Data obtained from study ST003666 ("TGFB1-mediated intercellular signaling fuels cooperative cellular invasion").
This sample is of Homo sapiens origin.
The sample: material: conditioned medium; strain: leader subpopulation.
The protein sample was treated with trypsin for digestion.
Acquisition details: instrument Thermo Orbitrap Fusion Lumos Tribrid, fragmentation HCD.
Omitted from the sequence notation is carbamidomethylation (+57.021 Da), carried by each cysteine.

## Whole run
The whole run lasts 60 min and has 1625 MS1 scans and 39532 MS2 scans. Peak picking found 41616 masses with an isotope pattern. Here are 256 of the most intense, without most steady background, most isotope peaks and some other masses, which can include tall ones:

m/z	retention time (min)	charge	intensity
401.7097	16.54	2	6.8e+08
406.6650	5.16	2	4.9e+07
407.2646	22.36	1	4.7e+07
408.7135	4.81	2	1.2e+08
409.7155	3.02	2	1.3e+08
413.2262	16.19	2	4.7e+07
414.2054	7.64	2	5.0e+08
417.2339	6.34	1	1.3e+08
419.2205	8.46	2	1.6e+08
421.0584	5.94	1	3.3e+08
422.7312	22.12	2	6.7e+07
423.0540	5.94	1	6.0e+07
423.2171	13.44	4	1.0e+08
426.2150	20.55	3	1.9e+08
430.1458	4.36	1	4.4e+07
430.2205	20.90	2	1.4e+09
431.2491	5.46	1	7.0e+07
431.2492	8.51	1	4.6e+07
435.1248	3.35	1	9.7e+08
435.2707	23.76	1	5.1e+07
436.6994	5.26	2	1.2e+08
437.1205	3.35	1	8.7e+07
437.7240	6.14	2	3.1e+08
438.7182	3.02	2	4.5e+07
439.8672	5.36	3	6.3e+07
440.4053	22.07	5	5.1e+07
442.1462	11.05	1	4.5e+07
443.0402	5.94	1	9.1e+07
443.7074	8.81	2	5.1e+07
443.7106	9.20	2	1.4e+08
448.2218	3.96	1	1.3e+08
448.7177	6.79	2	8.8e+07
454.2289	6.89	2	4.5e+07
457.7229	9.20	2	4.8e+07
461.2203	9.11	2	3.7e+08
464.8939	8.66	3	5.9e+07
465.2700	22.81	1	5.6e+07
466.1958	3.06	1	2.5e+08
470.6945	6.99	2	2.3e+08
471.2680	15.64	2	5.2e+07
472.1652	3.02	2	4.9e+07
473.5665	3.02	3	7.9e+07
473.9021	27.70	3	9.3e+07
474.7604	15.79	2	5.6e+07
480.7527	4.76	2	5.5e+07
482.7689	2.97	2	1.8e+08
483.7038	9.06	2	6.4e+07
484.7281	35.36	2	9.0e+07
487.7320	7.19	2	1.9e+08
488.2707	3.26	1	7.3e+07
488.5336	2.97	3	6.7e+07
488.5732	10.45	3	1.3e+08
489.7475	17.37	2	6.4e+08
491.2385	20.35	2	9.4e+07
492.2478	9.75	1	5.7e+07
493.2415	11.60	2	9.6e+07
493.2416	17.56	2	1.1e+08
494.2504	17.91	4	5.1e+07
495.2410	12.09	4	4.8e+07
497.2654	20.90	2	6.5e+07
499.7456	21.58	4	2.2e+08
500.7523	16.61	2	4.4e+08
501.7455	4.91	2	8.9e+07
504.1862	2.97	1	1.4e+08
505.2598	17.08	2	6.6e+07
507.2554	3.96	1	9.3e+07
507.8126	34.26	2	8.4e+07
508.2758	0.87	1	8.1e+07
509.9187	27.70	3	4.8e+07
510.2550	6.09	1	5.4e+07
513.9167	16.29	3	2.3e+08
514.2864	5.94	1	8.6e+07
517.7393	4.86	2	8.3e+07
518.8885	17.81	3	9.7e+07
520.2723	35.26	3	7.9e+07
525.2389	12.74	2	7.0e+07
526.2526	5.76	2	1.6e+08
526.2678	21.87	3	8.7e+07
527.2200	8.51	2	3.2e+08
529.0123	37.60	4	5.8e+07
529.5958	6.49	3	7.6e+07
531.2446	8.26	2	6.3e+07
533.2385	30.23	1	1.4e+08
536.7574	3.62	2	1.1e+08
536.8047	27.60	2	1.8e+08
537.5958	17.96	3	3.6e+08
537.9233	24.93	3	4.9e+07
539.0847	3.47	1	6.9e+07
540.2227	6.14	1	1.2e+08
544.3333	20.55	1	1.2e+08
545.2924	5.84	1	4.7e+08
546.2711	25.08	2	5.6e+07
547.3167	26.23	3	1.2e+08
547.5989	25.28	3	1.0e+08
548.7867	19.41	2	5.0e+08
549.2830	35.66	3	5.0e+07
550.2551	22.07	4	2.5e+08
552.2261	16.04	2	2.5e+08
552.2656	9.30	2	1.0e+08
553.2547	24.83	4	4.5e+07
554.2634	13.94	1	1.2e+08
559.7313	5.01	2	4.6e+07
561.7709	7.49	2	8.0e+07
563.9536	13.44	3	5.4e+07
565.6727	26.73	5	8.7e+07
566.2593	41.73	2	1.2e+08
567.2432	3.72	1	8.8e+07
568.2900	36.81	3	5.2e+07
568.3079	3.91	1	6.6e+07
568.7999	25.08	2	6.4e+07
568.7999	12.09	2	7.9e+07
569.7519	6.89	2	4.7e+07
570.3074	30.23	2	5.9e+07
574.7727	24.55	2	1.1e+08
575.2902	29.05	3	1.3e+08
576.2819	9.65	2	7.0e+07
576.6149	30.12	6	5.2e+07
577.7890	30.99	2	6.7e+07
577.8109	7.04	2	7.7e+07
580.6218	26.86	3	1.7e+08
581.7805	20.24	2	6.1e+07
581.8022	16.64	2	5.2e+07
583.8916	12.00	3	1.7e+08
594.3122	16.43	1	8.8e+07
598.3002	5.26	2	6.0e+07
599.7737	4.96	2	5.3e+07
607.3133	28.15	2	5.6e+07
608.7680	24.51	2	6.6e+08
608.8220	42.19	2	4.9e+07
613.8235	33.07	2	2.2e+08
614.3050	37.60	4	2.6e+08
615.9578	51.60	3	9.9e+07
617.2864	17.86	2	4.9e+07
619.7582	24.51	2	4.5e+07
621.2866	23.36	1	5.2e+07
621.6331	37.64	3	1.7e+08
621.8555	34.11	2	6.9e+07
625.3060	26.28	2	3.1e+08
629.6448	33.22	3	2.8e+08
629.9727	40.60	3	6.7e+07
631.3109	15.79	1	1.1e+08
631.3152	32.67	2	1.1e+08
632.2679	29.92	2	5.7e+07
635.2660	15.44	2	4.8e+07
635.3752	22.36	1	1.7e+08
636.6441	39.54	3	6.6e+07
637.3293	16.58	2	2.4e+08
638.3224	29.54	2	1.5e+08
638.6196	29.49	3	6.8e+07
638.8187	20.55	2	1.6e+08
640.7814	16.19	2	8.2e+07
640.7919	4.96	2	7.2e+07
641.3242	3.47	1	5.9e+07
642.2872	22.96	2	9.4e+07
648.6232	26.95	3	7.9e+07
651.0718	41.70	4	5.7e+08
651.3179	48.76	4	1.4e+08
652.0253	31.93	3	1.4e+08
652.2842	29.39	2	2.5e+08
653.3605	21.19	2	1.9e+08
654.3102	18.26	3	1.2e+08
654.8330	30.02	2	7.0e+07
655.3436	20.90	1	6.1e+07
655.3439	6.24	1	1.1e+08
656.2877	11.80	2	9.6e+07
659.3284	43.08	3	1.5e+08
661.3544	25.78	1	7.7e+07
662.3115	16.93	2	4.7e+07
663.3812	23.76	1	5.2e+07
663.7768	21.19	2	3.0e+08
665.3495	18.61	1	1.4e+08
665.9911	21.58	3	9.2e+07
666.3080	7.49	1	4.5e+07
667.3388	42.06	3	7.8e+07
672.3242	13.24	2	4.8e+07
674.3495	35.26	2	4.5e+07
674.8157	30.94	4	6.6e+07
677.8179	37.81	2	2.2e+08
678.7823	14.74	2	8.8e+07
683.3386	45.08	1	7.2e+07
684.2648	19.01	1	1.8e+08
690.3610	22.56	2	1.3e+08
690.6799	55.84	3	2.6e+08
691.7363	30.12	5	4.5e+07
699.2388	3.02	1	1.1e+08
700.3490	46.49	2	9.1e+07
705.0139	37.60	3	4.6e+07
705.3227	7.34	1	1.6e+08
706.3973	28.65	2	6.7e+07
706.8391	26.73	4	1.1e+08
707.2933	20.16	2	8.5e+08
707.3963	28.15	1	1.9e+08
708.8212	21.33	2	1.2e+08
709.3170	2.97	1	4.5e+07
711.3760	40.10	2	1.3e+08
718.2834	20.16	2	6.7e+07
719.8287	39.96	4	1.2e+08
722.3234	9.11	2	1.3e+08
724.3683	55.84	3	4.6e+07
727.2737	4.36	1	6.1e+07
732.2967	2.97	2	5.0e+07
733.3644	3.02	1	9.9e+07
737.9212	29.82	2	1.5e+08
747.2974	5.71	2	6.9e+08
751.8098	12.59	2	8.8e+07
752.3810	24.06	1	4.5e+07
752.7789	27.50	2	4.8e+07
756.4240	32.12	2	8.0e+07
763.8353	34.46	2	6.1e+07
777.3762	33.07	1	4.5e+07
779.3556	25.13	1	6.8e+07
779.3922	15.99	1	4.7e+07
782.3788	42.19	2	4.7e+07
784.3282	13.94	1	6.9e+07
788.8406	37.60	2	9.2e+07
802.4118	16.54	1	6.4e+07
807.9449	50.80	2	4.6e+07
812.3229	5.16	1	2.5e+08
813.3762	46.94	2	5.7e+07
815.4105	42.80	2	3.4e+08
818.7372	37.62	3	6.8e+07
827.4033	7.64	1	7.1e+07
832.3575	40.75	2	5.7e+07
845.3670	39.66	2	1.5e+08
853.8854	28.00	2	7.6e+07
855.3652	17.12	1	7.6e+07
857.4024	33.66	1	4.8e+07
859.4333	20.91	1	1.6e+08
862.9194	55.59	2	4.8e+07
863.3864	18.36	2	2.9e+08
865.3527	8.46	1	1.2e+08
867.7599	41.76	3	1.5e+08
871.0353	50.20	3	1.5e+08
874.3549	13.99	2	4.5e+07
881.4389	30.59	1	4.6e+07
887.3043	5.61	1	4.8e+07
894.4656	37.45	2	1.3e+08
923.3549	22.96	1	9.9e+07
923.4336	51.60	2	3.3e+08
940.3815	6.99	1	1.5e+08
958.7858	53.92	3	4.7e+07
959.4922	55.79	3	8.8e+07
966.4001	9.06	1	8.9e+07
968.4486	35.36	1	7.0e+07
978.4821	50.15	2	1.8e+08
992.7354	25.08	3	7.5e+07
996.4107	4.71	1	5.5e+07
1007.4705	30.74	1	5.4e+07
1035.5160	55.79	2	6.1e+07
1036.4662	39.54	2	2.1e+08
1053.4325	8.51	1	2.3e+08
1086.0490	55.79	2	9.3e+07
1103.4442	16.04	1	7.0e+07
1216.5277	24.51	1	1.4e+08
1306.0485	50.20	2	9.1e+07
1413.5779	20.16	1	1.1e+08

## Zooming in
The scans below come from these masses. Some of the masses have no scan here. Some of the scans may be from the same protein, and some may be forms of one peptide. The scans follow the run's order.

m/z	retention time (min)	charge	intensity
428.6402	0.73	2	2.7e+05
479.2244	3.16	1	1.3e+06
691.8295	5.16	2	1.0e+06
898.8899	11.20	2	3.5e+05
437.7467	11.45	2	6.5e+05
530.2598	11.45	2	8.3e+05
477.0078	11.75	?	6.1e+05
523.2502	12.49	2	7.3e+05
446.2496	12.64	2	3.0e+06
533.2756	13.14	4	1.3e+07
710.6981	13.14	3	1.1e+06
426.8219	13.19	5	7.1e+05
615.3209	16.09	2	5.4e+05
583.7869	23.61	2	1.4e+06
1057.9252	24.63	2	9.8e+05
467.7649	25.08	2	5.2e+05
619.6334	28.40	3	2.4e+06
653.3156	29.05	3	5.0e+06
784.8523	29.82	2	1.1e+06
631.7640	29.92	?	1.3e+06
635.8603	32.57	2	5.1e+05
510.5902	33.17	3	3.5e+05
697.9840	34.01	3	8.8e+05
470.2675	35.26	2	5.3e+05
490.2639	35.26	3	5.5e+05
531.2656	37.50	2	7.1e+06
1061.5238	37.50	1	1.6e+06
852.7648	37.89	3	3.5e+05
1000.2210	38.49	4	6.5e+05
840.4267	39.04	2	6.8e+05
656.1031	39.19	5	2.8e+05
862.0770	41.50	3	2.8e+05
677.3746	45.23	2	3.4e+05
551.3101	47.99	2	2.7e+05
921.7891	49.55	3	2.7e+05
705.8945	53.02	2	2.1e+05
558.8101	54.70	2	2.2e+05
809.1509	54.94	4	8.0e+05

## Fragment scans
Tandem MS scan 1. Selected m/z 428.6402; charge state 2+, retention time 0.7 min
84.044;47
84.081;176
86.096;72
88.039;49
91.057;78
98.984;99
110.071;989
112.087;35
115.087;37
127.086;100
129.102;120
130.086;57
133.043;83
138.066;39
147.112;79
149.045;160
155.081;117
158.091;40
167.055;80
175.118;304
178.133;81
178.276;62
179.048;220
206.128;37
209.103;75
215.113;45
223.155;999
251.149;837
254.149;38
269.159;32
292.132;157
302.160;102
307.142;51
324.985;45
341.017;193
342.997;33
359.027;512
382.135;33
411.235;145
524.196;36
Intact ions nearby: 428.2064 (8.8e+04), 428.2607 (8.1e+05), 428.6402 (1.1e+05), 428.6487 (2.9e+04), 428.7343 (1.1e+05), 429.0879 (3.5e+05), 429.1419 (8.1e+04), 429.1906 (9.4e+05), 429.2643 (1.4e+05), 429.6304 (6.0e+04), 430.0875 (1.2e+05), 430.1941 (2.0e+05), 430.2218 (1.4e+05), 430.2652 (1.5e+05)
Peak annotations:
* 147.112 = y1 +K
* 307.142 = y2 +C
* 524.196 = y4 +GC
* 129.102 = y1-18
* 130.086 = y1-17
* 88.039 = a1
* 84.081 = immonium K-17
* 133.043 = immonium C(cam)
Candidate: DGCGCCK (50%)

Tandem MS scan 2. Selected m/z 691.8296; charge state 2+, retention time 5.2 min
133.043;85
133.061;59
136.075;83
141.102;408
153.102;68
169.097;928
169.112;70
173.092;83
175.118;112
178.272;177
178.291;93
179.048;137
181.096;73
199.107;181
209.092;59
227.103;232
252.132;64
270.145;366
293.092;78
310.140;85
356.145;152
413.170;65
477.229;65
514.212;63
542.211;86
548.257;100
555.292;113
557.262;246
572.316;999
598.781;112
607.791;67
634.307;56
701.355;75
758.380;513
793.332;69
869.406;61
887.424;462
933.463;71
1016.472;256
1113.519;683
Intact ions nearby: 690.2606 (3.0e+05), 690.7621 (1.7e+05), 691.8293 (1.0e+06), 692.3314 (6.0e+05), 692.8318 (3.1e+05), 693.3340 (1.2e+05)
Peak annotations:
* 175.118 = y1 +R
* 572.316 = y5
* 701.355 = y6 +E
* 758.380 = y7 +G
* 887.424 = y8 +E
* 1016.472 = y9 +E
* 1113.519 = y10 +P
* 557.262 = y10(2+)
* 607.791 = y11(2+) +T
* 169.097 = b2 +PA
* 270.145 = b3 +T
* 555.292 = y5-17
* 869.406 = y8-18
* 548.257 = y10-18(2+)
* 598.781 = y11-18(2+)
* 634.307 = y12-18(2+)
* 252.132 = b3-18
* 793.332 = b8-18
* 141.102 = a2
* 173.092 = internal AT
* 181.096 = internal TP-18
* 199.107 = internal TP
* 209.092 = internal PE-18
* 227.103 = internal PE
* 356.145 = internal PEE
* 413.170 = internal PEEG
* 542.211 = internal PEEGE
Candidate: PATPEEGEPATQR (99%)

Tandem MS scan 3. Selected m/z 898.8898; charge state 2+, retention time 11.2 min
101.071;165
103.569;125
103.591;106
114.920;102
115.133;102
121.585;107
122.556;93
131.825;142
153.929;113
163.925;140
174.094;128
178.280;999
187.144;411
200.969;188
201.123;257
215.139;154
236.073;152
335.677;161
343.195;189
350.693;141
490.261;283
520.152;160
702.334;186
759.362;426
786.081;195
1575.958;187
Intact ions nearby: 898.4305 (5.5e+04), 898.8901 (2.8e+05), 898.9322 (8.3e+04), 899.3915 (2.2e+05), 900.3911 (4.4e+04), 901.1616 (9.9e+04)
Peak annotations:
* 490.261 = y5
* 702.334 = y7 +PD
* 759.362 = y8 +G
* 215.139 = b2 +TI
* 343.195 = b3 +Q
* 187.144 = a2
* 101.071 = immonium Q
Candidate: TIQAYDCGEGPDGANTK (90%)

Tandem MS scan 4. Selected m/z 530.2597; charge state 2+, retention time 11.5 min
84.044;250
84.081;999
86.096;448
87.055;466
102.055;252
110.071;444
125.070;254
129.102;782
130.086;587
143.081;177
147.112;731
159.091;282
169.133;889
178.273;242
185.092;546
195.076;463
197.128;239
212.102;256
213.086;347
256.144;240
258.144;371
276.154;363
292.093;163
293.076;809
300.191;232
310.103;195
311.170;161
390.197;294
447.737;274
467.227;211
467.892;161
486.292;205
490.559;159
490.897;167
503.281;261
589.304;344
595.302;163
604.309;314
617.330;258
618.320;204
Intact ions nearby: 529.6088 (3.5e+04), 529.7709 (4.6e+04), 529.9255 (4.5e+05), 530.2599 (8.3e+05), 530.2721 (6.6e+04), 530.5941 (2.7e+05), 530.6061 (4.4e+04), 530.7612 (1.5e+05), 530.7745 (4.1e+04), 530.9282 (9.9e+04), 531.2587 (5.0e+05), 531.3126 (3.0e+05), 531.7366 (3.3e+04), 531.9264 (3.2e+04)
Peak annotations:
* 147.112 = y1 +K
* 276.154 = y2 +E
* 503.281 = y4 +NL
* 197.128 = b2 +PV
* 311.170 = b3 +N
* 129.102 = y1-18
* 130.086 = y1-17
* 258.144 = y2-18
* 169.133 = a2
* 84.044 = immonium E-18
* 84.081 = immonium K-17
* 86.096 = immonium L/I
* 87.055 = immonium N
* 102.055 = immonium E
Candidate: PVNMDNLEK (99%)

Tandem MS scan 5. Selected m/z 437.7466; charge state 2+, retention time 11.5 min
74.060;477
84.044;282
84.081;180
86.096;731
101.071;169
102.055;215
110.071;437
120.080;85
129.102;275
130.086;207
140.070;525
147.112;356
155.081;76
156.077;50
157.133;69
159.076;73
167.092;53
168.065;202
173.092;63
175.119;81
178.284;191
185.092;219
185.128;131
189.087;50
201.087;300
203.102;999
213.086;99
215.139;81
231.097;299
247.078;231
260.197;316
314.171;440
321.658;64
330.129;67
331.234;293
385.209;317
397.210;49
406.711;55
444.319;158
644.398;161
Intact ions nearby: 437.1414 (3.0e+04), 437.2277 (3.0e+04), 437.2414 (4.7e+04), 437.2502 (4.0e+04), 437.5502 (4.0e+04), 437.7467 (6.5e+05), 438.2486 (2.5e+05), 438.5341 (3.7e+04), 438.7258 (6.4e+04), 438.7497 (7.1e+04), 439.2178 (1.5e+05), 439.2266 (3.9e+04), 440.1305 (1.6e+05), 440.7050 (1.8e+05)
Peak annotations:
* 147.112 = y1 +K
* 260.197 = y2 +L
* 331.234 = y3 +A
* 444.319 = y4 +I
* 644.398 = y6 +AE
* 231.097 = b2 +TE
* 129.102 = y1-18
* 130.086 = y1-17
* 213.086 = b2-18
* 74.060 = a1
* 203.102 = a2
* 157.133 = internal IA-28
* 173.092 = internal EA-28
* 185.128 = internal IA
* 201.087 = internal EA
* 314.171 = internal AEI
* 330.129 = internal EAE
* 385.209 = internal AEIA
* 84.044 = immonium E-18
* 84.081 = immonium K-17
* 86.096 = immonium L/I
* 102.055 = immonium E
Candidate: TEAEIALK (90%)

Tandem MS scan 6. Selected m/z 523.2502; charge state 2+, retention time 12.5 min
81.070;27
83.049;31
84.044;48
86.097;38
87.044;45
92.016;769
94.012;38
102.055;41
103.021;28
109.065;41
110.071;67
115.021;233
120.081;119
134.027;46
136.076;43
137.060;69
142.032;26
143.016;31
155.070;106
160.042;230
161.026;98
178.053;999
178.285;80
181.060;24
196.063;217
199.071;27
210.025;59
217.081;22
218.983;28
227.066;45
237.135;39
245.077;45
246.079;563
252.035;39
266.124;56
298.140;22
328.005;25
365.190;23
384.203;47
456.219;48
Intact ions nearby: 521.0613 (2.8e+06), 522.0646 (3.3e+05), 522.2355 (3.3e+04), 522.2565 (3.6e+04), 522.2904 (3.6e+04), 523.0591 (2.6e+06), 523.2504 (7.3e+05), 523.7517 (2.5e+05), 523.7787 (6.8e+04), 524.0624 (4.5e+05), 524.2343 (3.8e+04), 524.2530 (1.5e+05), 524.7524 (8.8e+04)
Peak annotations:
* 456.219 = y4
* 245.077 = b2 +ED
* 227.066 = b2-18
* 102.055 = a1
* 217.081 = a2
* 84.044 = immonium E-18
* 110.071 = immonium H
* 120.081 = immonium F
Candidate: EDVFVHQTA (45%)

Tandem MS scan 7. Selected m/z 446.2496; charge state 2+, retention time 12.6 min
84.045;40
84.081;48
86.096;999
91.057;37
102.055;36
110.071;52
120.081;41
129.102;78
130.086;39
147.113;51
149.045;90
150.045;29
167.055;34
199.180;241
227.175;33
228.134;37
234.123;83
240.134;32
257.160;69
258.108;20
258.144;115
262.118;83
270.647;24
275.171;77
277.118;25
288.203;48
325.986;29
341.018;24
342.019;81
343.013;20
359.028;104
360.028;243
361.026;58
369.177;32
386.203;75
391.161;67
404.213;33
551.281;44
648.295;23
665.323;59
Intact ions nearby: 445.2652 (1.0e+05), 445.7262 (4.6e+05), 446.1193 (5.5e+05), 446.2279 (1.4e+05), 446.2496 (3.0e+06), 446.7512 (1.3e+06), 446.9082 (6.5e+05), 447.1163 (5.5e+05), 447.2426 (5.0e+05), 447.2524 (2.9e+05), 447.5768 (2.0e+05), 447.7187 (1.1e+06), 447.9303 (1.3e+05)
Peak annotations:
* 147.113 = y1 +K
* 275.171 = y2 +Q
* 404.213 = y3 +E
* 551.281 = y4 +F
* 665.323 = y5 +N
* 227.175 = b2 +II
* 129.102 = y1-18
* 130.086 = y1-17
* 257.160 = y2-18
* 258.144 = y2-17
* 386.203 = y3-18
* 648.295 = y5-17
* 199.180 = a2
* 228.134 = internal IN
* 234.123 = internal NF-28
* 258.108 = internal EQ
* 262.118 = internal NF
* 277.118 = internal FE
* 391.161 = internal NFE
* 84.045 = immonium E-18
* 84.081 = immonium K-17
* 86.096 = immonium L/I
* 102.055 = immonium E
* 120.081 = immonium F
Candidate: IINFEQK (99%)

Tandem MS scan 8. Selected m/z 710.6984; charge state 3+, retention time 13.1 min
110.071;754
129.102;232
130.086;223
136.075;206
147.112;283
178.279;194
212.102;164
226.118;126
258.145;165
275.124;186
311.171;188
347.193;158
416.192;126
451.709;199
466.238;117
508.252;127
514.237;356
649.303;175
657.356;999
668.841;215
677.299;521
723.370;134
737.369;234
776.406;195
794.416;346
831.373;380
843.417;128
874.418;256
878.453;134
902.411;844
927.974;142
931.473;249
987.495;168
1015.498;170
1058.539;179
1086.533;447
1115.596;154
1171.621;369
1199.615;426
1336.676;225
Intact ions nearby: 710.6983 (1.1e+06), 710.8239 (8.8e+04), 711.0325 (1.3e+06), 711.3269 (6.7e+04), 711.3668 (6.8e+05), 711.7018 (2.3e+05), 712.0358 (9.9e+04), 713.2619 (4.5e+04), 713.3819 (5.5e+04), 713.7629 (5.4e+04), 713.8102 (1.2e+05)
Peak annotations:
* 147.112 = y1 +K
* 347.193 = y3 +AE
* 657.356 = y6 +PNV
* 794.416 = y7 +H
* 931.473 = y8 +H
* 466.238 = y8(2+)
* 1115.596 = y10 +AI
* 987.495 = y18(2+)
* 514.237 = b4
* 677.299 = b5 +Y
* 831.373 = b7 +PG
* 416.192 = b7(2+)
* 902.411 = b8 +A
* 451.709 = b8(2+)
* 1015.498 = b9 +I
* 508.252 = b9(2+)
* 1086.533 = b10 +A
* 1199.615 = b11 +I
* 1336.676 = b12 +H
* 668.841 = b12(2+)
* 737.369 = b13(2+) +H
* 927.974 = b17(2+)
* 129.102 = y1-18
* 130.086 = y1-17
* 258.145 = y2-18
* 776.406 = y7-18
* 649.303 = a5
* 874.418 = a8
* 1058.539 = a10
* 1171.621 = a11
* 212.102 = internal PN
* 226.118 = internal PGA
* 275.124 = internal HH
* 311.171 = internal PNV
* 110.071 = immonium H
* 136.075 = immonium Y
Candidate: RDQNYPGAIAIHHPNVAEK (99%)

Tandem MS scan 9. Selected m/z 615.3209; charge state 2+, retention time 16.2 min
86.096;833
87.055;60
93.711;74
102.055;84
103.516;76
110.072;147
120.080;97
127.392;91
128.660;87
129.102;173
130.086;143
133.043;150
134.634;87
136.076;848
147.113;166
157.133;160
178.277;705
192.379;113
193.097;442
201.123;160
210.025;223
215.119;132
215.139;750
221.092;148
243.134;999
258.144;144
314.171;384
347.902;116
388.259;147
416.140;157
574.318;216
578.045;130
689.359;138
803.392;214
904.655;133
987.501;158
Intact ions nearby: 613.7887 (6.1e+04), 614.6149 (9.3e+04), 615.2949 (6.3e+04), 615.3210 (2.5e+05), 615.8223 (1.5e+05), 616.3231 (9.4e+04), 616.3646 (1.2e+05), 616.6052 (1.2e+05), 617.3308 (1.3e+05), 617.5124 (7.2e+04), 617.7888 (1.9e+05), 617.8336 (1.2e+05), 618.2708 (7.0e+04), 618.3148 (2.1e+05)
Peak annotations:
* 147.113 = y1 +K
* 388.259 = y3 +LQ
* 574.318 = y5 +GE
* 689.359 = y6 +D
* 803.392 = y7 +N
* 987.501 = y9 +AL
* 243.134 = b2 +IE
* 314.171 = b3 +A
* 129.102 = y1-18
* 130.086 = y1-17
* 258.144 = y2-17
* 215.139 = a2
* 416.140 = internal NDGE
* 86.096 = immonium L/I
* 87.055 = immonium N
* 102.055 = immonium E
Candidate: IEALNDGELQK (99%)

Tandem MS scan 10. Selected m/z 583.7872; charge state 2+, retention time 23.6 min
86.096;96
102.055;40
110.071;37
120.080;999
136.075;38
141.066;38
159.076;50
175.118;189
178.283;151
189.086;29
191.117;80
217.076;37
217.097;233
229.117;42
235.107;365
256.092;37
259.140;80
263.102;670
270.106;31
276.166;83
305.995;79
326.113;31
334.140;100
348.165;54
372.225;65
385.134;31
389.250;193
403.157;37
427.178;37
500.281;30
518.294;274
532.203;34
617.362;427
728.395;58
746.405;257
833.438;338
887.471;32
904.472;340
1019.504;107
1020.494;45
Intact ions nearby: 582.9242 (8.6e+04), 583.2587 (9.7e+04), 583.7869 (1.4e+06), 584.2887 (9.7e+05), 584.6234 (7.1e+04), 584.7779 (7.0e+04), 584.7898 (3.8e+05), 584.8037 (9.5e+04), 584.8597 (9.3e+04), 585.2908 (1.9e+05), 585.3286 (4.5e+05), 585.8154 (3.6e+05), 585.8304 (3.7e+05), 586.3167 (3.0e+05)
Peak annotations:
* 175.118 = y1 +R
* 276.166 = y2 +T
* 389.250 = y3 +L
* 518.294 = y4 +E
* 617.362 = y5 +V
* 746.405 = y6 +E
* 833.438 = y7 +S
* 904.472 = y8 +A
* 1019.504 = y9 +D
* 263.102 = b2 +FD
* 334.140 = b3 +A
* 259.140 = y2-17
* 372.225 = y3-17
* 500.281 = y4-18
* 728.395 = y6-18
* 403.157 = b4-18
* 532.203 = b5-18
* 235.107 = a2
* 141.066 = internal AS-18
* 159.076 = internal AS
* 229.117 = internal EV
* 86.096 = immonium L/I
* 102.055 = immonium E
* 120.080 = immonium F
Candidate: FDASEVELTR (99%)

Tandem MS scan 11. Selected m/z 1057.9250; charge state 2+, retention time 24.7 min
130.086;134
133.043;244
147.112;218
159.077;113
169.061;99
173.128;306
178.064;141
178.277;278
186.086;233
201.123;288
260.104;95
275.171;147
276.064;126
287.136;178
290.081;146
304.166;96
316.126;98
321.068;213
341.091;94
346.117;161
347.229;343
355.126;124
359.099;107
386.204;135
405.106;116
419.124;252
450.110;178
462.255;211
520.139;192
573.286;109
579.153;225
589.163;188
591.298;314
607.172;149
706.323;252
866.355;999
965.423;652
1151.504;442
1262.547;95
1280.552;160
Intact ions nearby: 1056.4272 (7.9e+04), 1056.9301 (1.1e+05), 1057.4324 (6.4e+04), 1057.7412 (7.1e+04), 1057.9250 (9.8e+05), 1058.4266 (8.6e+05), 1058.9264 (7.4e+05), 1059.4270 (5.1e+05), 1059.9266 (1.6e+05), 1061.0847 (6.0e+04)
Peak annotations:
* 147.112 = y1 +K
* 347.229 = y3 +SI
* 462.255 = y4 +D
* 591.298 = y5 +E
* 706.323 = y6 +D
* 866.355 = y7 +C
* 965.423 = y8 +V
* 1151.504 = y9 +W
* 1280.552 = y10 +E
* 201.123 = b2 +VT
* 386.204 = b4 +GQ
* 130.086 = y1-17
* 573.286 = y5-18
* 173.128 = a2
* 159.077 = internal TG
* 186.086 = internal GQ
* 260.104 = internal VC
* 276.064 = internal CD
* 287.136 = internal TGQ
* 290.081 = internal CE
* 321.068 = internal CC
* 346.117 = internal GQC
* 405.106 = internal CDE
* 419.124 = internal CEE
* 450.110 = internal CCE
* 579.153 = internal CCEE
* 133.043 = immonium C(cam)
Candidate: VTGQCCEEWVCDEDSIK (99%)

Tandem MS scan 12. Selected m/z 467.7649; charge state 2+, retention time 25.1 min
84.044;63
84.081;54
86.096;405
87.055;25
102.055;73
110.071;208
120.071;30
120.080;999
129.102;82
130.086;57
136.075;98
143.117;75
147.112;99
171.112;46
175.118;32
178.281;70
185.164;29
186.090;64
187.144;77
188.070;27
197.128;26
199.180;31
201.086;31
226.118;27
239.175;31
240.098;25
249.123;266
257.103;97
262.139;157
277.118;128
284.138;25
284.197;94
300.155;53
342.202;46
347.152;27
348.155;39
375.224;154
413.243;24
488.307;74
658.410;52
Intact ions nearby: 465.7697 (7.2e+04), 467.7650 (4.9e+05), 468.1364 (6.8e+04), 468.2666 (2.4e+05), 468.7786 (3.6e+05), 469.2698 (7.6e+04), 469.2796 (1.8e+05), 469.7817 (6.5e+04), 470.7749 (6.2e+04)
Peak annotations:
* 147.112 = y1 +K
* 262.139 = y2 +D
* 375.224 = y3 +L
* 488.307 = y4 +I
* 658.410 = y6 +AV
* 277.118 = b2 +FE
* 348.155 = b3 +A
* 129.102 = y1-18
* 130.086 = y1-17
* 249.123 = a2
* 143.117 = internal AV-28
* 171.112 = internal AV
* 201.086 = internal EA
* 284.197 = internal AVI
* 300.155 = internal EAV
* 342.202 = internal ILD
* 84.044 = immonium E-18
* 84.081 = immonium K-17
* 86.096 = immonium L/I
* 102.055 = immonium E
* 120.080 = immonium F
Candidate: FEAVILDK (99%)

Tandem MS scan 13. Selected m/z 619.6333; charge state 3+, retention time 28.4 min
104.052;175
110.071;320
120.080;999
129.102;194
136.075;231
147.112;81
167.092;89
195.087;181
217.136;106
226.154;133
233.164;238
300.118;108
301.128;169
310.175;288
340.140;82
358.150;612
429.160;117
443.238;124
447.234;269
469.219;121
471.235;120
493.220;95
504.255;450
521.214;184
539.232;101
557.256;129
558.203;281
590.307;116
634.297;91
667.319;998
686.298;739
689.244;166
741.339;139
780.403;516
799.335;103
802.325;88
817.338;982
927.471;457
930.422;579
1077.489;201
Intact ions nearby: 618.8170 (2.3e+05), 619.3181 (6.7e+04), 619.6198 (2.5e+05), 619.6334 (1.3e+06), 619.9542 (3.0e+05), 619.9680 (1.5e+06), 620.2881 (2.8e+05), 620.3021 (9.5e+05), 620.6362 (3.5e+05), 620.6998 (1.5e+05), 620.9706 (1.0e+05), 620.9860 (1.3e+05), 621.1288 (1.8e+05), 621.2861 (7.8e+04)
Peak annotations:
* 147.112 = y1 +K
* 310.175 = y2 +Y
* 447.234 = y3 +H
* 504.255 = y4 +G
* 667.319 = y5 +Y
* 780.403 = y6 +I
* 927.471 = y7 +F
* 226.154 = b2 +KP
* 557.256 = b5 +SDE
* 686.298 = b6 +E
* 817.338 = b7 +M
* 930.422 = b8 +L
* 1077.489 = b9 +F
* 129.102 = y1-18
* 167.092 = internal GH-28
* 195.087 = internal GH
* 300.118 = internal PSD
* 301.128 = internal HY
* 358.150 = internal YGH
* 429.160 = internal PSDE
* 471.235 = internal IYGH
* 521.214 = internal YGHY
* 558.203 = internal PSDEE
* 689.244 = internal PSDEEM
* 104.052 = immonium M
* 110.071 = immonium H
* 120.080 = immonium F
* 136.075 = immonium Y
Candidate: KPSDEEMLFIYGHYK (99%)

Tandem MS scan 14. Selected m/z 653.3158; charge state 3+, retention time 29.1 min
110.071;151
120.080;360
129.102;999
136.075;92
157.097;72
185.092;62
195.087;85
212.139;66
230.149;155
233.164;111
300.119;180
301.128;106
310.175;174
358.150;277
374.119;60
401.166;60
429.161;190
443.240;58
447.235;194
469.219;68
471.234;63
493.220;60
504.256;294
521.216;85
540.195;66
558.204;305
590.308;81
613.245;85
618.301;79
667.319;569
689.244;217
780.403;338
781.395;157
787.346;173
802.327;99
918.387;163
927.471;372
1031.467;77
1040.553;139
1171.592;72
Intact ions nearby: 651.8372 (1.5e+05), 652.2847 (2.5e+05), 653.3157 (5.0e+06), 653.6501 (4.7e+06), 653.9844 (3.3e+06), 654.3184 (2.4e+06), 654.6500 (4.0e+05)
Relative to scan 13, this peptide measures about 101.05 Da heavier. The peaks in common include that scan's y2, y3, y4, y5, y6 and y7. Shifted by that mass: scan 13's b6 to 787.346 (b7 here), b7 to 918.387 (b8 here), b8 to 1031.467 (b9 here).
Peak annotations:
* 310.175 = y2 +YK
* 447.235 = y3 +H
* 504.256 = y4 +G
* 667.319 = y5 +Y
* 780.403 = y6 +I
* 927.471 = y7 +F
* 1040.553 = y8 +L
* 1171.592 = y9 +M
* 230.149 = b2 +TK
* 787.346 = b7
* 918.387 = b8 +M
* 1031.467 = b9 +L
* 129.102 = y1-18
* 212.139 = b2-18
* 157.097 = internal PS-28
* 185.092 = internal PS
* 195.087 = internal GH
* 300.119 = internal PSD
* 301.128 = internal HY
* 358.150 = internal YGH
* 374.119 = internal DEE
* 429.161 = internal PSDE
* 471.234 = internal IYGH
* 521.216 = internal YGHY
* 558.204 = internal PSDEE
* 689.244 = internal PSDEEM
* 110.071 = immonium H
* 120.080 = immonium F
* 136.075 = immonium Y
Candidate: TKPSDEEMLFIYGHYK (99%)

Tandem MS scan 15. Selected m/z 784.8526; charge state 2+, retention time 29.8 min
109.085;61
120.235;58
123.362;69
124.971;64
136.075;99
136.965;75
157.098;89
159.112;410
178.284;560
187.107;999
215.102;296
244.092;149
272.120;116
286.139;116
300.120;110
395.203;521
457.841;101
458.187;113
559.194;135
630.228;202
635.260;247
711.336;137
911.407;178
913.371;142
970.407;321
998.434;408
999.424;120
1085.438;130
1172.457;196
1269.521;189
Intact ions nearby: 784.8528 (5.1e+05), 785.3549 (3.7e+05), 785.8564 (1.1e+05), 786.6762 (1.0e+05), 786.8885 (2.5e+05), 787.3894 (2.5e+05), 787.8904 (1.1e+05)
Peak annotations:
* 395.203 = y3 +GYR
* 911.407 = y8
* 998.434 = y9 +S
* 215.102 = b2 +DV
* 286.139 = b3 +A
* 458.187 = b5 +GD
* 187.107 = a2
* 244.092 = internal AGD
* 136.075 = immonium Y
Candidate: DVAGDISGNMVDGYR (90%)

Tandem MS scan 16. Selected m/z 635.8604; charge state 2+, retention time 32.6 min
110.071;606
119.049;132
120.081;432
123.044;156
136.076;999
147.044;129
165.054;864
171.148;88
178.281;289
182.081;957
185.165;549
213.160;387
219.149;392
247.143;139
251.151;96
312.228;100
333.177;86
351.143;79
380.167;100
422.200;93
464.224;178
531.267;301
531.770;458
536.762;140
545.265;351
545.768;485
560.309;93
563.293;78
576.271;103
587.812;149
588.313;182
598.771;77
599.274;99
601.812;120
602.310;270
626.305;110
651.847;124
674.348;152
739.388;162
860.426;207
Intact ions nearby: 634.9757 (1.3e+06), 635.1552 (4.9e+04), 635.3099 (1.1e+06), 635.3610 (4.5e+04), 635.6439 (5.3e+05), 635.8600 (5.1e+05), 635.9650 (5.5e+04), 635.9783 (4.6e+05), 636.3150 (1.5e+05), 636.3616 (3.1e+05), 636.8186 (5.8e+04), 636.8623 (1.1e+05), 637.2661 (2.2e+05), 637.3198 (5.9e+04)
Peak annotations:
* 333.177 = y3 +GEK
* 560.309 = y5 +NI
* 674.348 = y6 +N
* 860.426 = y7 +W
* 213.160 = b2 +VI
* 312.228 = b3 +V
* 422.200 = y7-17(2+)
* 185.165 = a2
Candidate: VIVVWNNIGEK (99%)

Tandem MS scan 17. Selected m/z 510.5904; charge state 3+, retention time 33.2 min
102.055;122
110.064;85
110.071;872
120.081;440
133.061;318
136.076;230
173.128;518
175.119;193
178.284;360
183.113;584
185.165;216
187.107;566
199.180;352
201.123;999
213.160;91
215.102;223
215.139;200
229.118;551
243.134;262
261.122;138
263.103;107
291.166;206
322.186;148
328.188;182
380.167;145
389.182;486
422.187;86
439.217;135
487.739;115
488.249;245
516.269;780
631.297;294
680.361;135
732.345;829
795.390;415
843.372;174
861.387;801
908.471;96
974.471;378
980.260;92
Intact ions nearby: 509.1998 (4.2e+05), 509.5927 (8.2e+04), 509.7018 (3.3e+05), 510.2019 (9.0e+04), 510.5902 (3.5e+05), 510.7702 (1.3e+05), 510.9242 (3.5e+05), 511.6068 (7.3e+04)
Peak annotations:
* 175.119 = y1 +R
* 322.186 = y2 +F
* 516.269 = y4 +GH
* 631.297 = y5 +D
* 732.345 = y6 +T
* 861.387 = y7 +E
* 974.471 = y8 +L
* 487.739 = y8(2+)
* 229.118 = b2 +EV
* 843.372 = y7-18
* 422.187 = y7-18(2+)
* 439.217 = b4-18
* 102.055 = a1
* 201.123 = a2
* 185.165 = internal VI-28
* 187.107 = internal DV-28
* 213.160 = internal VI
* 215.102 = internal DV
* 215.139 = internal LE-28
* 243.134 = internal LE
* 328.188 = internal VID
* 110.071 = immonium H
* 120.081 = immonium F
Candidate: EVIDVLETDGHFR (99%)

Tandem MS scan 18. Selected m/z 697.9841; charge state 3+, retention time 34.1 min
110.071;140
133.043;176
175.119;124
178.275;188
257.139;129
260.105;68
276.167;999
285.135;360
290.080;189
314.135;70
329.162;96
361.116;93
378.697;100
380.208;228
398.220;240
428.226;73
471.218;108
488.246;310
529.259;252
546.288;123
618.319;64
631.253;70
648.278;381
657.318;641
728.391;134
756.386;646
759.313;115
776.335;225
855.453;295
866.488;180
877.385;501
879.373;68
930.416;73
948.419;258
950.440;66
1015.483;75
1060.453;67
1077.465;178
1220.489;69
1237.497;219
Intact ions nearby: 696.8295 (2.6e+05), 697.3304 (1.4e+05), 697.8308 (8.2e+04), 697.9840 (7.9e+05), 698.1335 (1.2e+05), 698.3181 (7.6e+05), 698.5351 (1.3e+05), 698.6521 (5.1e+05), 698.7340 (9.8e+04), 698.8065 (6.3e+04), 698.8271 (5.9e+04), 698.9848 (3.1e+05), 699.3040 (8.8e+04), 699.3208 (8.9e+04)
Peak annotations:
* 175.119 = y1 +R
* 276.167 = y2 +T
* 488.246 = y4 +PD
* 648.278 = y5 +C
* 776.335 = y6 +Q
* 877.385 = y7 +T
* 948.419 = y8 +A
* 1077.465 = y9 +E
* 1237.497 = y10 +C
* 285.135 = b2 +HF
* 398.220 = b3 +I
* 529.259 = b4 +M
* 657.318 = b5 +Q
* 329.162 = b5(2+)
* 756.386 = b6 +V
* 378.697 = b6(2+)
* 855.453 = b7 +V
* 1015.483 = b8 +C
* 471.218 = y4-17
* 631.253 = y5-17
* 759.313 = y6-17
* 930.416 = y8-18
* 380.208 = b3-18
* 257.139 = a2
* 728.391 = a6
* 260.105 = internal MQ
* 290.080 = internal CE
* 314.135 = internal PDT
* 361.116 = internal CEA
* 110.071 = immonium H
* 133.043 = immonium C(cam)
Candidate: HFIMQVVCEATQCPDTR (99%)

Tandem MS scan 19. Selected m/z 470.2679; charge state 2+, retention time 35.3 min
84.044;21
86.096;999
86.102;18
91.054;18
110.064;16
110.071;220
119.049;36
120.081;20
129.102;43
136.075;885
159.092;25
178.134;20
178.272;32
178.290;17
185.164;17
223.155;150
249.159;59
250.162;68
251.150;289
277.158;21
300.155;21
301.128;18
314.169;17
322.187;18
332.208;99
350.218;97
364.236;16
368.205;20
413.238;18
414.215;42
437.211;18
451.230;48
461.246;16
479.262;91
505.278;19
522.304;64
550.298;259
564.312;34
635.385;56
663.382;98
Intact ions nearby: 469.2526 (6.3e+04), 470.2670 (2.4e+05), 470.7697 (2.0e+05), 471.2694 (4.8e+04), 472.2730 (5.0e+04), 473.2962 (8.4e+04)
Peak annotations: no assignments
Candidate: no peptide assigned

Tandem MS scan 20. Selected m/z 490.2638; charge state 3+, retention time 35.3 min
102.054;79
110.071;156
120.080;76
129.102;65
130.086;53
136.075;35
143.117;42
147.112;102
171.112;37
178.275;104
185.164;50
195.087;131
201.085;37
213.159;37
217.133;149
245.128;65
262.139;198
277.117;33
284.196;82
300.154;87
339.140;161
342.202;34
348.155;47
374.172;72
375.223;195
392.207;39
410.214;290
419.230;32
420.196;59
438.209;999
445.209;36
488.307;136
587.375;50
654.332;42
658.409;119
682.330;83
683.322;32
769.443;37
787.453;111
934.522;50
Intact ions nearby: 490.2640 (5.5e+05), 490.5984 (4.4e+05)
Compared with scan 12, this peptide measures about 534.25 Da heavier. The peaks in common include that scan's y1, y2, y3, y4 and y6.
Peak annotations:
* 147.112 = y1 +K
* 262.139 = y2 +D
* 375.223 = y3 +L
* 488.307 = y4 +I
* 587.375 = y5 +V
* 658.409 = y6 +A
* 787.453 = y7 +E
* 934.522 = y8 +F
* 195.087 = b2 +HG
* 339.140 = b4 +SG
* 438.209 = b5 +V
* 682.330 = b7 +PF
* 129.102 = y1-18
* 130.086 = y1-17
* 769.443 = y7-18
* 420.196 = b5-18
* 410.214 = a5
* 654.332 = a7
* 143.117 = internal AV-28
* 171.112 = internal AV
* 185.164 = internal VI-28
* 201.085 = internal EA
* 213.159 = internal VI
* 217.133 = internal PF-28
* 245.128 = internal PF
* 277.117 = internal FE
* 284.196 = internal AVI
* 300.154 = internal EAV
* 342.202 = internal ILD
* 348.155 = internal FEA
* 374.172 = internal PFE
* 445.209 = internal PFEA
* 102.054 = immonium E
* 110.071 = immonium H
* 120.080 = immonium F
Candidate: HGSGVPFEAVILDK (99%)

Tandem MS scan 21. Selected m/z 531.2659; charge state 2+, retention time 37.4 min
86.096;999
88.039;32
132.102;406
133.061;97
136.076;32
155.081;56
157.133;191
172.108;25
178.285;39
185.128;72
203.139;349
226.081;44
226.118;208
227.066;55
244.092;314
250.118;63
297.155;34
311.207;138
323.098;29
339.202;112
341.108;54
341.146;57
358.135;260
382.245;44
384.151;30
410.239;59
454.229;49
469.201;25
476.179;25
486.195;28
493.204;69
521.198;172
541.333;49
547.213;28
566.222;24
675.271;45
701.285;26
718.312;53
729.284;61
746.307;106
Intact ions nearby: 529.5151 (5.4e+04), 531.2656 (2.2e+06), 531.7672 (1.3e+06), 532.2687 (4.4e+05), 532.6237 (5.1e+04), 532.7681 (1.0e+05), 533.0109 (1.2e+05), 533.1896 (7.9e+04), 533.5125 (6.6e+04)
Peak annotations:
* 132.102 = y1 +I
* 203.139 = y2 +A
* 541.333 = y6
* 244.092 = b2 +DQ
* 358.135 = b3 +N
* 521.198 = b4 +Y
* 675.271 = b6 +PG
* 746.307 = b7 +A
* 185.128 = y2-18
* 226.081 = b2-18
* 227.066 = b2-17
* 341.108 = b3-17
* 729.284 = b7-17
* 88.039 = a1
* 493.204 = a4
* 718.312 = a7
* 155.081 = internal PG
* 226.118 = internal PGA
* 339.202 = internal PGAI
* 410.239 = internal PGAIA
* 86.096 = immonium L/I
* 136.076 = immonium Y
Candidate: DQNYPGAIAI (99%)

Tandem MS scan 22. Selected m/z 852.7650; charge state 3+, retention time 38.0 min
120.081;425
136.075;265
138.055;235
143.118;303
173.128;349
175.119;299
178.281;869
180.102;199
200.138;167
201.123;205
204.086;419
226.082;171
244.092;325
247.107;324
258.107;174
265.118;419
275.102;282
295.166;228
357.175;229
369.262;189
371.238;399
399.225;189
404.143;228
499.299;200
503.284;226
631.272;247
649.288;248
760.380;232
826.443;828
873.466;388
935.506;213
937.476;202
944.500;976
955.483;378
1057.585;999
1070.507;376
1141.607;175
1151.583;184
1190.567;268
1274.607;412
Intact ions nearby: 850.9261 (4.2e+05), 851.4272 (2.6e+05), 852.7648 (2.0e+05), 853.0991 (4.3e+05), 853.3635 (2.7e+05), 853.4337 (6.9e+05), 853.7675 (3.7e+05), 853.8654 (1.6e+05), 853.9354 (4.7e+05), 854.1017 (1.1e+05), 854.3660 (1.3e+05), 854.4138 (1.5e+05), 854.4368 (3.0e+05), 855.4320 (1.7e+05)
Peak annotations:
* 175.119 = y1 +R
* 371.238 = y3 +PV
* 499.299 = y4 +Q
* 826.443 = y7 +PTE
* 955.483 = y8 +E
* 1070.507 = y9 +D
* 1274.607 = y11 +GF
* 369.262 = b3 +VLR
* 935.506 = b10
* 937.476 = y8-18
* 1151.583 = b12-18
* 120.081 = immonium F
Candidate: VLRPPGGGSNFSLGFDEPTEQPVR (90%)

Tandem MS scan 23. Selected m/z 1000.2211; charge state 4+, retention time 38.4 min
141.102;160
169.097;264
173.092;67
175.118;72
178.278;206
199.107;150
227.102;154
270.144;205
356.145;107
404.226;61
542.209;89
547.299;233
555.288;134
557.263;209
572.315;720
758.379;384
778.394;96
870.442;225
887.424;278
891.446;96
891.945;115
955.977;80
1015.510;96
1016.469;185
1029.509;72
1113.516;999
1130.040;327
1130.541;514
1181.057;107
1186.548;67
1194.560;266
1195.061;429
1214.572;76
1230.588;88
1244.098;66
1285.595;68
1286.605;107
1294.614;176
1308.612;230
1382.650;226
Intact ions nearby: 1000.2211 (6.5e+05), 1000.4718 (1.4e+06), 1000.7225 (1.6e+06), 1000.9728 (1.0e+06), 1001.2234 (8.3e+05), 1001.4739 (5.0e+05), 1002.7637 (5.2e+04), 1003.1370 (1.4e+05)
Compared with scan 2, the neutral mass is about 2615.21 Da heavier. The peaks in common include scan 2's y1, y5, y7, y8, y9, y10 and y10(2+).
Peak annotations:
* 175.118 = y1 +R
* 404.226 = y3 +TQ
* 572.315 = y5 +PA
* 758.379 = y7 +GE
* 887.424 = y8 +E
* 1016.469 = y9 +E
* 1113.516 = y10 +P
* 557.263 = y10(2+)
* 1214.572 = y11 +T
* 1285.595 = y12 +A
* 1382.650 = y13 +P
* 547.299 = b4
* 870.442 = b7 +PPE
* 778.394 = b13(2+)
* 891.446 = b15(2+) +PE
* 1130.040 = b19(2+)
* 1194.560 = b20(2+) +E
* 1244.098 = b21(2+) +V
* 1308.612 = b22(2+) +E
* 555.288 = y5-17
* 141.102 = internal PA-28
* 169.097 = internal PA
* 173.092 = internal AT
* 199.107 = internal TP
* 227.102 = internal PE
* 270.144 = internal PAT
* 356.145 = internal PEE
* 542.209 = internal PEEGE
* 891.945 = b15(2+) iso1
* 1130.541 = b19(2+) iso1
* 1195.061 = b20(2+) iso1
* 1286.605 = y12 iso1
Candidate: RYVQPPEMIGPMRPEQFSDEVEPATPEEGEPATQR (99%)

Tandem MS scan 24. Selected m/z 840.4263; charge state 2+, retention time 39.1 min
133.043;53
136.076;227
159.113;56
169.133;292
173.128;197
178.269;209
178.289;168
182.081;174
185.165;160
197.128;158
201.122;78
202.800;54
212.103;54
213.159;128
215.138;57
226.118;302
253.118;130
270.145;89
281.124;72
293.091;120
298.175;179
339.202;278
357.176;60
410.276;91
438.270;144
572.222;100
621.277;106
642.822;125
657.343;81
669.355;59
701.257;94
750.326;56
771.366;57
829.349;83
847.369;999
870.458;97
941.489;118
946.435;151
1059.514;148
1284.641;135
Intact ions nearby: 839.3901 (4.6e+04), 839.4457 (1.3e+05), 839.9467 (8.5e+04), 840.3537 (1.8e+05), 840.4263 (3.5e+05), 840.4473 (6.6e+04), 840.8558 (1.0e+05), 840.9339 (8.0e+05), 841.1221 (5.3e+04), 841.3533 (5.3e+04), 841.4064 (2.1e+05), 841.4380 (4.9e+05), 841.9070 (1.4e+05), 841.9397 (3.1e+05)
Peak annotations:
* 182.081 = y1 +Y
* 253.118 = y2 +A
* 213.159 = b2 +VL
* 870.458 = b8
* 941.489 = b9 +A
* 185.165 = a2
* 136.076 = immonium Y
Candidate: VLTAEELNAAQTSVAY (90%)

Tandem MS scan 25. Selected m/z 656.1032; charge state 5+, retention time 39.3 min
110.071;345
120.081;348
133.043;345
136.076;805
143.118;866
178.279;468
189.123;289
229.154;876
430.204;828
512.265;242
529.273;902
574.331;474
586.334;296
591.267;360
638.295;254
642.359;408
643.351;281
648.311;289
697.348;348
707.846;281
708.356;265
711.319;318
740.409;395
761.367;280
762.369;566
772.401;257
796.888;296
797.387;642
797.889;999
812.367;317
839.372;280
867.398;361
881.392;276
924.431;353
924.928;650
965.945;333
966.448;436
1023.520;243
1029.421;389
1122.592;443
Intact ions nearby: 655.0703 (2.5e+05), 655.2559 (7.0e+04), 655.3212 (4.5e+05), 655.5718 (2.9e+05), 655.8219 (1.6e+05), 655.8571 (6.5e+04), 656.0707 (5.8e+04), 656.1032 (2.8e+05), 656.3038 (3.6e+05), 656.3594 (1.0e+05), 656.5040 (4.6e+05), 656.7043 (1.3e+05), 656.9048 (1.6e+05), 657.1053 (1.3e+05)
Peak annotations:
* 229.154 = y2 +PL
* 708.356 = b7
* 707.846 = b13(2+)
* 867.398 = b16(2+) +FGD
* 924.431 = b17(2+) +N
* 965.945 = b18-18(2+)
* 966.448 = b18-17(2+)
* 143.118 = a2
* 110.071 = immonium H
* 120.081 = immonium F
* 133.043 = immonium C(cam)
* 924.928 = b17(2+) iso1
Candidate: GLTEGLHGFHVHEFGDNTAGCTSAGPHFNPL (60%)

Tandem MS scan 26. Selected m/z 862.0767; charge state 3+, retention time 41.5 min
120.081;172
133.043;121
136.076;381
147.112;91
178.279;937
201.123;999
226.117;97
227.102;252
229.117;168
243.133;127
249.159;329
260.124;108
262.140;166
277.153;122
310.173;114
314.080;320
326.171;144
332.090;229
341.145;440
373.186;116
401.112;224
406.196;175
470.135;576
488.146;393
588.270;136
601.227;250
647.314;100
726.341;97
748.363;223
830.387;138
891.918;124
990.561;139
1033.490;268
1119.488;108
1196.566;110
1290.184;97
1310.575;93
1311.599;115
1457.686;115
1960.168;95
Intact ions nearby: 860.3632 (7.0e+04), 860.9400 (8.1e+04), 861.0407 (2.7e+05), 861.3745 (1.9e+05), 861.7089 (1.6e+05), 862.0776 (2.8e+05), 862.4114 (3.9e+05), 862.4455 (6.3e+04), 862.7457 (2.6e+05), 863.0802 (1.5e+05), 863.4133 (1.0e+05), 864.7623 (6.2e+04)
Peak annotations:
* 147.112 = y1 +K
* 310.173 = y2 +Y
* 647.314 = y5 +HEA
* 748.363 = y6 +T
* 1033.490 = y9 +GVE
* 1196.566 = y10 +Y
* 1310.575 = y11 +N
* 1457.686 = y12 +F
* 891.918 = y15(2+) +PEV
* 229.117 = b2 +DI
* 201.123 = a2
* 260.124 = internal TGT
* 326.171 = internal PEV
* 341.145 = internal NPE
* 120.081 = immonium F
* 136.076 = immonium Y
Candidate: DITGTLSNPEVFNYGVETHEAYK (90%)

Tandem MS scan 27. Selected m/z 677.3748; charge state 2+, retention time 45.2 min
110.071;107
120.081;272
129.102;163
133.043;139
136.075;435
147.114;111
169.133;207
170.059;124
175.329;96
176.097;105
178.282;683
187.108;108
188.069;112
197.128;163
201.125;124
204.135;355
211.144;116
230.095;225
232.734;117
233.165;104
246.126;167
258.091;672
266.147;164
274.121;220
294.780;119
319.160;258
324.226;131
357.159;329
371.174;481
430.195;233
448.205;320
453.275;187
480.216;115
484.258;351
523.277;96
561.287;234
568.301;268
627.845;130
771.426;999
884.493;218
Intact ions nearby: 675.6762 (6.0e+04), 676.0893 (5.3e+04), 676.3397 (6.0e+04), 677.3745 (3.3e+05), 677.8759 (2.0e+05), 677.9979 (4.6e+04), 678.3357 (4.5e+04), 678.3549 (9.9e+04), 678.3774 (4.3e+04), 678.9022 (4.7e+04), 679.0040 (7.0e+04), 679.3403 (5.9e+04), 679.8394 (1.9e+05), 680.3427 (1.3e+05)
Peak annotations:
* 147.114 = y1 +K
* 204.135 = y2 +G
* 319.160 = y3 +N[Deamidated]
* 448.205 = y4 +E
* 561.287 = y5 +I
* 771.426 = y7 +PI
* 884.493 = y8 +L
* 627.845 = y11(2+) +PCI
* 197.128 = b2 +VP
* 357.159 = b3 +C
* 129.102 = y1-18
* 187.108 = y2-17
* 430.195 = y4-18
* 169.133 = a2
* 324.226 = internal ILP
* 371.174 = internal PCI
* 484.258 = internal PCIL
* 568.301 = internal PIIEN[Deamidated]
* 133.043 = immonium C(cam)
Candidate: VPCILPIIEN[Deamidated]GK (99%)

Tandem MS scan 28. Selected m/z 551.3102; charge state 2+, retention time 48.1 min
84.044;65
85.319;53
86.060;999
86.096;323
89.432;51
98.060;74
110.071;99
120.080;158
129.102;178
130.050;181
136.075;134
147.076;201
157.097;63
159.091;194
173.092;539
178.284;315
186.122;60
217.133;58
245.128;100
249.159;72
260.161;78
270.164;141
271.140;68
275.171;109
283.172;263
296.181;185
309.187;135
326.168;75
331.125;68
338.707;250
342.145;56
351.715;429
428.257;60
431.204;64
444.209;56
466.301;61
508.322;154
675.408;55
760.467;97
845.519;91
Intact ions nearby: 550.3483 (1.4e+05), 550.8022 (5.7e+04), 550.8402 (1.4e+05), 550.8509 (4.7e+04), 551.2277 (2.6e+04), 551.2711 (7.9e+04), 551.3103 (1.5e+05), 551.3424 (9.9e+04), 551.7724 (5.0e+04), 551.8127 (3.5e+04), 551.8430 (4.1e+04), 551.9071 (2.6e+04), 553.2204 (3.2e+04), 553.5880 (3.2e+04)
Peak annotations:
* 147.076 = y1 +Q
* 260.161 = y2 +I
* 331.125 = b3 +SNE
* 444.209 = b4 +I
* 130.050 = y1-17
* 84.044 = immonium E-18
* 86.096 = immonium L/I
Candidate: SNEILTAIIQ (75%)

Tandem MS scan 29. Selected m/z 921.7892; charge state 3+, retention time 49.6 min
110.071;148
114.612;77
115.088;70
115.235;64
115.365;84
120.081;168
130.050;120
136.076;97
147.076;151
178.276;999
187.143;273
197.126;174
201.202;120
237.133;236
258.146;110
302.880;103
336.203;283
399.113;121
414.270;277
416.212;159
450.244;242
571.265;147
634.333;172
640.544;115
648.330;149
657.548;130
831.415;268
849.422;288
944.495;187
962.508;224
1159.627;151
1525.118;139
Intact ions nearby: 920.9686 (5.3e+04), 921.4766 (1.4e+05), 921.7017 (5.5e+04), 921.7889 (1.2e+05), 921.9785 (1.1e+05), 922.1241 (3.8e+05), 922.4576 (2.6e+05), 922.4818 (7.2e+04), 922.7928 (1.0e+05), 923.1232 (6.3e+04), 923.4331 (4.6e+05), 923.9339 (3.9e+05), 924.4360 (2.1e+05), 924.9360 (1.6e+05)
Peak annotations:
* 147.076 = y1 +Q
* 237.133 = b2 +VH
* 336.203 = b3 +V
* 450.244 = b4 +N
* 634.333 = b6 +PS
* 849.422 = b8 +QS
* 962.508 = b9 +L
* 130.050 = y1-17
* 831.415 = b8-18
* 416.212 = b8-18(2+)
* 944.495 = b9-18
* 1159.627 = b11-17
* 110.071 = immonium H
* 120.081 = immonium F
Candidate: VHVNPSQSLLTLEGDDVETFNHALQ (90%)

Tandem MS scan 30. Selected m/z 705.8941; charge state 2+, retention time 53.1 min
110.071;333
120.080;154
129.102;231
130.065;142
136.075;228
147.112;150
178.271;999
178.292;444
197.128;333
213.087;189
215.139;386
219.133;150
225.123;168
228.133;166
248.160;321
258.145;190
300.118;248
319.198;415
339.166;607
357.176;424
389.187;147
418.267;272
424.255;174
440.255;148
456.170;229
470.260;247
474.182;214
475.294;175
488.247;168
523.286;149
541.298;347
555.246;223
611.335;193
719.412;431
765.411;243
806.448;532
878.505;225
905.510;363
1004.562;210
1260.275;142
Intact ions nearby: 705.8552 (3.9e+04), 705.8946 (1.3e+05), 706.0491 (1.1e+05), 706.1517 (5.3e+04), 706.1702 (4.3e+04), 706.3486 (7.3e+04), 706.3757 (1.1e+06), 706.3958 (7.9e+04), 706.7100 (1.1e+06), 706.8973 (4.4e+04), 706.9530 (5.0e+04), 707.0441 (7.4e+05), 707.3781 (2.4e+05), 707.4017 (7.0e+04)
Peak annotations:
* 219.133 = y2 +LS
* 523.286 = b6
* 765.411 = b8 +EL
* 878.505 = b9 +L
Candidate: APVPASELLASGVLS (75%)

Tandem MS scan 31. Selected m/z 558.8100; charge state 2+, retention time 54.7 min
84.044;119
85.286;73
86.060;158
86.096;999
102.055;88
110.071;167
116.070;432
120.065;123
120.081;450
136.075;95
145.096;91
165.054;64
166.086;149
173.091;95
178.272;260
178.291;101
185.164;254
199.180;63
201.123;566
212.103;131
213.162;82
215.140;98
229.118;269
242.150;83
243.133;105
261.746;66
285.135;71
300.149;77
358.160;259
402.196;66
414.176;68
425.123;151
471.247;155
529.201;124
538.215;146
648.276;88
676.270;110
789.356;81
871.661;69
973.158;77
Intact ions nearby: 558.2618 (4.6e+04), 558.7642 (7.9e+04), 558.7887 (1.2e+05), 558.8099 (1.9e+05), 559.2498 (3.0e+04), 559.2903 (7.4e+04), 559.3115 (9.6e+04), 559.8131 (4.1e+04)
Peak annotations:
* 120.065 = y1 +T
* 229.118 = b2 +DL
* 358.160 = b3 +E
* 471.247 = b4 +L
* 102.055 = y1-18
* 173.091 = y2-18
* 402.196 = y4-18
* 201.123 = a2
* 84.044 = immonium E-18
* 86.096 = immonium L/I
Candidate: DLELLIQTAT (65%)

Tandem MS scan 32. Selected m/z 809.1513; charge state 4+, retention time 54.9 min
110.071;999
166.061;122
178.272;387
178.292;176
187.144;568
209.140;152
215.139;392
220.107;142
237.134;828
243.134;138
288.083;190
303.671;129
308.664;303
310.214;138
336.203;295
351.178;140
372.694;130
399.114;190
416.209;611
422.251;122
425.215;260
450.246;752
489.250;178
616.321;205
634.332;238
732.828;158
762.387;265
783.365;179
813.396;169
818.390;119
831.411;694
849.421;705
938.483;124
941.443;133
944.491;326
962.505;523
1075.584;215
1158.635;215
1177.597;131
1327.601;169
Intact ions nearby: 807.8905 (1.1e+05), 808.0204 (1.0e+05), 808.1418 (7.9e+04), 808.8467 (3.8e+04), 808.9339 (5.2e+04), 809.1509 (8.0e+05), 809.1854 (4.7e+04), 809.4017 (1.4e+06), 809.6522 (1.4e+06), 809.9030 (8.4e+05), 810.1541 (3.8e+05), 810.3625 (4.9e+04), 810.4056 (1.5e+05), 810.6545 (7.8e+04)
Against scan 29, the neutral mass is about 470.23 Da heavier. The peaks in common include scan 29's b2, b3, b4, b6, b8 and b9.
Peak annotations:
* 489.250 = y4
* 938.483 = y8
* 237.134 = b2 +VH
* 336.203 = b3 +V
* 450.246 = b4 +N
* 634.332 = b6 +PS
* 762.387 = b7 +Q
* 849.421 = b8 +S
* 425.215 = b8(2+)
* 962.505 = b9 +L
* 1075.584 = b10 +L
* 813.396 = y14-18(2+)
* 616.321 = b6-18
* 308.664 = b6-18(2+)
* 372.694 = b7-18(2+)
* 831.411 = b8-18
* 416.209 = b8-18(2+)
* 944.491 = b9-18
* 1158.635 = b11-18
* 209.140 = a2
* 422.251 = a4
* 187.144 = internal LT-28
* 215.139 = internal LT
* 243.134 = internal LE
* 288.083 = internal GDD
* 351.178 = internal HVN
* 110.071 = immonium H
Candidate: VHVNPSQSLLTLEGDDVETFNHALQHVAY (90%)

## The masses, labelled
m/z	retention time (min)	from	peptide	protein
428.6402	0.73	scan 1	DGCGCCK (uncertain)	CCN1 (or a close relative), if the peptide is right
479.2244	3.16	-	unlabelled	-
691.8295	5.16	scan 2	PATPEEGEPATQR	GAGE12G (or a close relative)
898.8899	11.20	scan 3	TIQAYDCGEGPDGANTK	CLSTN3
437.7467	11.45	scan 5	TEAEIALK	PLEC
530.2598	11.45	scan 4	PVNMDNLEK	EXTL2
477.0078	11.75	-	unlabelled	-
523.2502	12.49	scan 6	EDVFVHQTA (only a guess)	YBX1 (or a close relative), if the peptide is right
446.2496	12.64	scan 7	IINFEQK	SOD1
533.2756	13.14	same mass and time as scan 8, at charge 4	RDQNYPGAIAIHHPNVAEK	Protease 1 (P15636) of Achromobacter lyticus, a contaminant
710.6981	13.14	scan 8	RDQNYPGAIAIHHPNVAEK	Protease 1 (P15636) of Achromobacter lyticus, a contaminant
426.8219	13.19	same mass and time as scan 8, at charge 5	RDQNYPGAIAIHHPNVAEK	Protease 1 (P15636) of Achromobacter lyticus, a contaminant
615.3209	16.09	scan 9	IEALNDGELQK	ST13 (or a close relative)
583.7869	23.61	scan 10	FDASEVELTR	CCN1
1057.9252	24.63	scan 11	VTGQCCEEWVCDEDSIK	CCN1
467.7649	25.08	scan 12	FEAVILDK	CLSTN3
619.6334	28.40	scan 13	KPSDEEMLFIYGHYK	DBI
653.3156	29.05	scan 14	TKPSDEEMLFIYGHYK	DBI
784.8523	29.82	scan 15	DVAGDISGNMVDGYR	DCBLD1
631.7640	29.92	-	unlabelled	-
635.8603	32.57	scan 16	VIVVWNNIGEK	EXTL2
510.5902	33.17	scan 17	EVIDVLETDGHFR	NUCB1
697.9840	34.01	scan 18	HFIMQVVCEATQCPDTR	KPNB1
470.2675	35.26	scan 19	unlabelled	-
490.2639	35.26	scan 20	HGSGVPFEAVILDK	CLSTN3
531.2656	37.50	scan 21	DQNYPGAIAI	Protease 1 (P15636) of Achromobacter lyticus, a contaminant
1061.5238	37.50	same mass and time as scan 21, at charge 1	DQNYPGAIAI	Protease 1 (P15636) of Achromobacter lyticus, a contaminant
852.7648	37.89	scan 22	VLRPPGGGSNFSLGFDEPTEQPVR	JPT1
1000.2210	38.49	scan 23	RYVQPPEMIGPMRPEQFSDEVEPATPEEGEPATQR	GAGE12G (or a close relative)
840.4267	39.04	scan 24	VLTAEELNAAQTSVAY	RARS1
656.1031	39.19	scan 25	GLTEGLHGFHVHEFGDNTAGCTSAGPHFNPL (uncertain)	SOD1, if the peptide is right
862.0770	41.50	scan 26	DITGTLSNPEVFNYGVETHEAYK	NQO2
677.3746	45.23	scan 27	VPCILPIIEN[Deamidated]GK	ERRFI1
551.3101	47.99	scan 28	SNEILTAIIQ (uncertain)	KPNB1, if the peptide is right
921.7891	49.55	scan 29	VHVNPSQSLLTLEGDDVETFNHALQ	CLSTN3
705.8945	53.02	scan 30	APVPASELLASGVLS (uncertain)	PLEC, if the peptide is right
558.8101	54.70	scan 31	DLELLIQTAT (uncertain)	NUCB1, if the peptide is right
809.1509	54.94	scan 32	VHVNPSQSLLTLEGDDVETFNHALQHVAY	CLSTN3

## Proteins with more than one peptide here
- Scans 2 and 23: 2 peptides of G antigen 12G (GAGE12G, P0CL81). These scans cover residues 16-50 of its 117 residues. Each could also come from a close relative.
- Scans 3, 12, 20, 29 and 32: 5 peptides of Calsyntenin-3 (CLSTN3, Q9BQT9). These scans cover residues 71-84, 108-124 and 567-595 of its 956 residues.
- Scans 4 and 16: 2 peptides of Exostosin-like 2 (EXTL2, Q9UBQ6). These scans cover residues 95-105 and 266-274 of its 330 residues.
- Scans 8 and 21: 2 peptides of Protease 1 (P15636, Achromobacter lyticus), a common contaminant. These scans cover residues 342-360 of its 653 residues.
- Scans 10 and 11: 2 peptides of CCN family member 1 (CCN1, O00622). These scans cover residues 153-169 and 185-194 of its 381 residues. Scan 1 may belong here too.
- Scans 13 and 14: 2 peptides of Acyl-CoA-binding protein (DBI, P07108). These scans cover residues 18-33 of its 87 residues.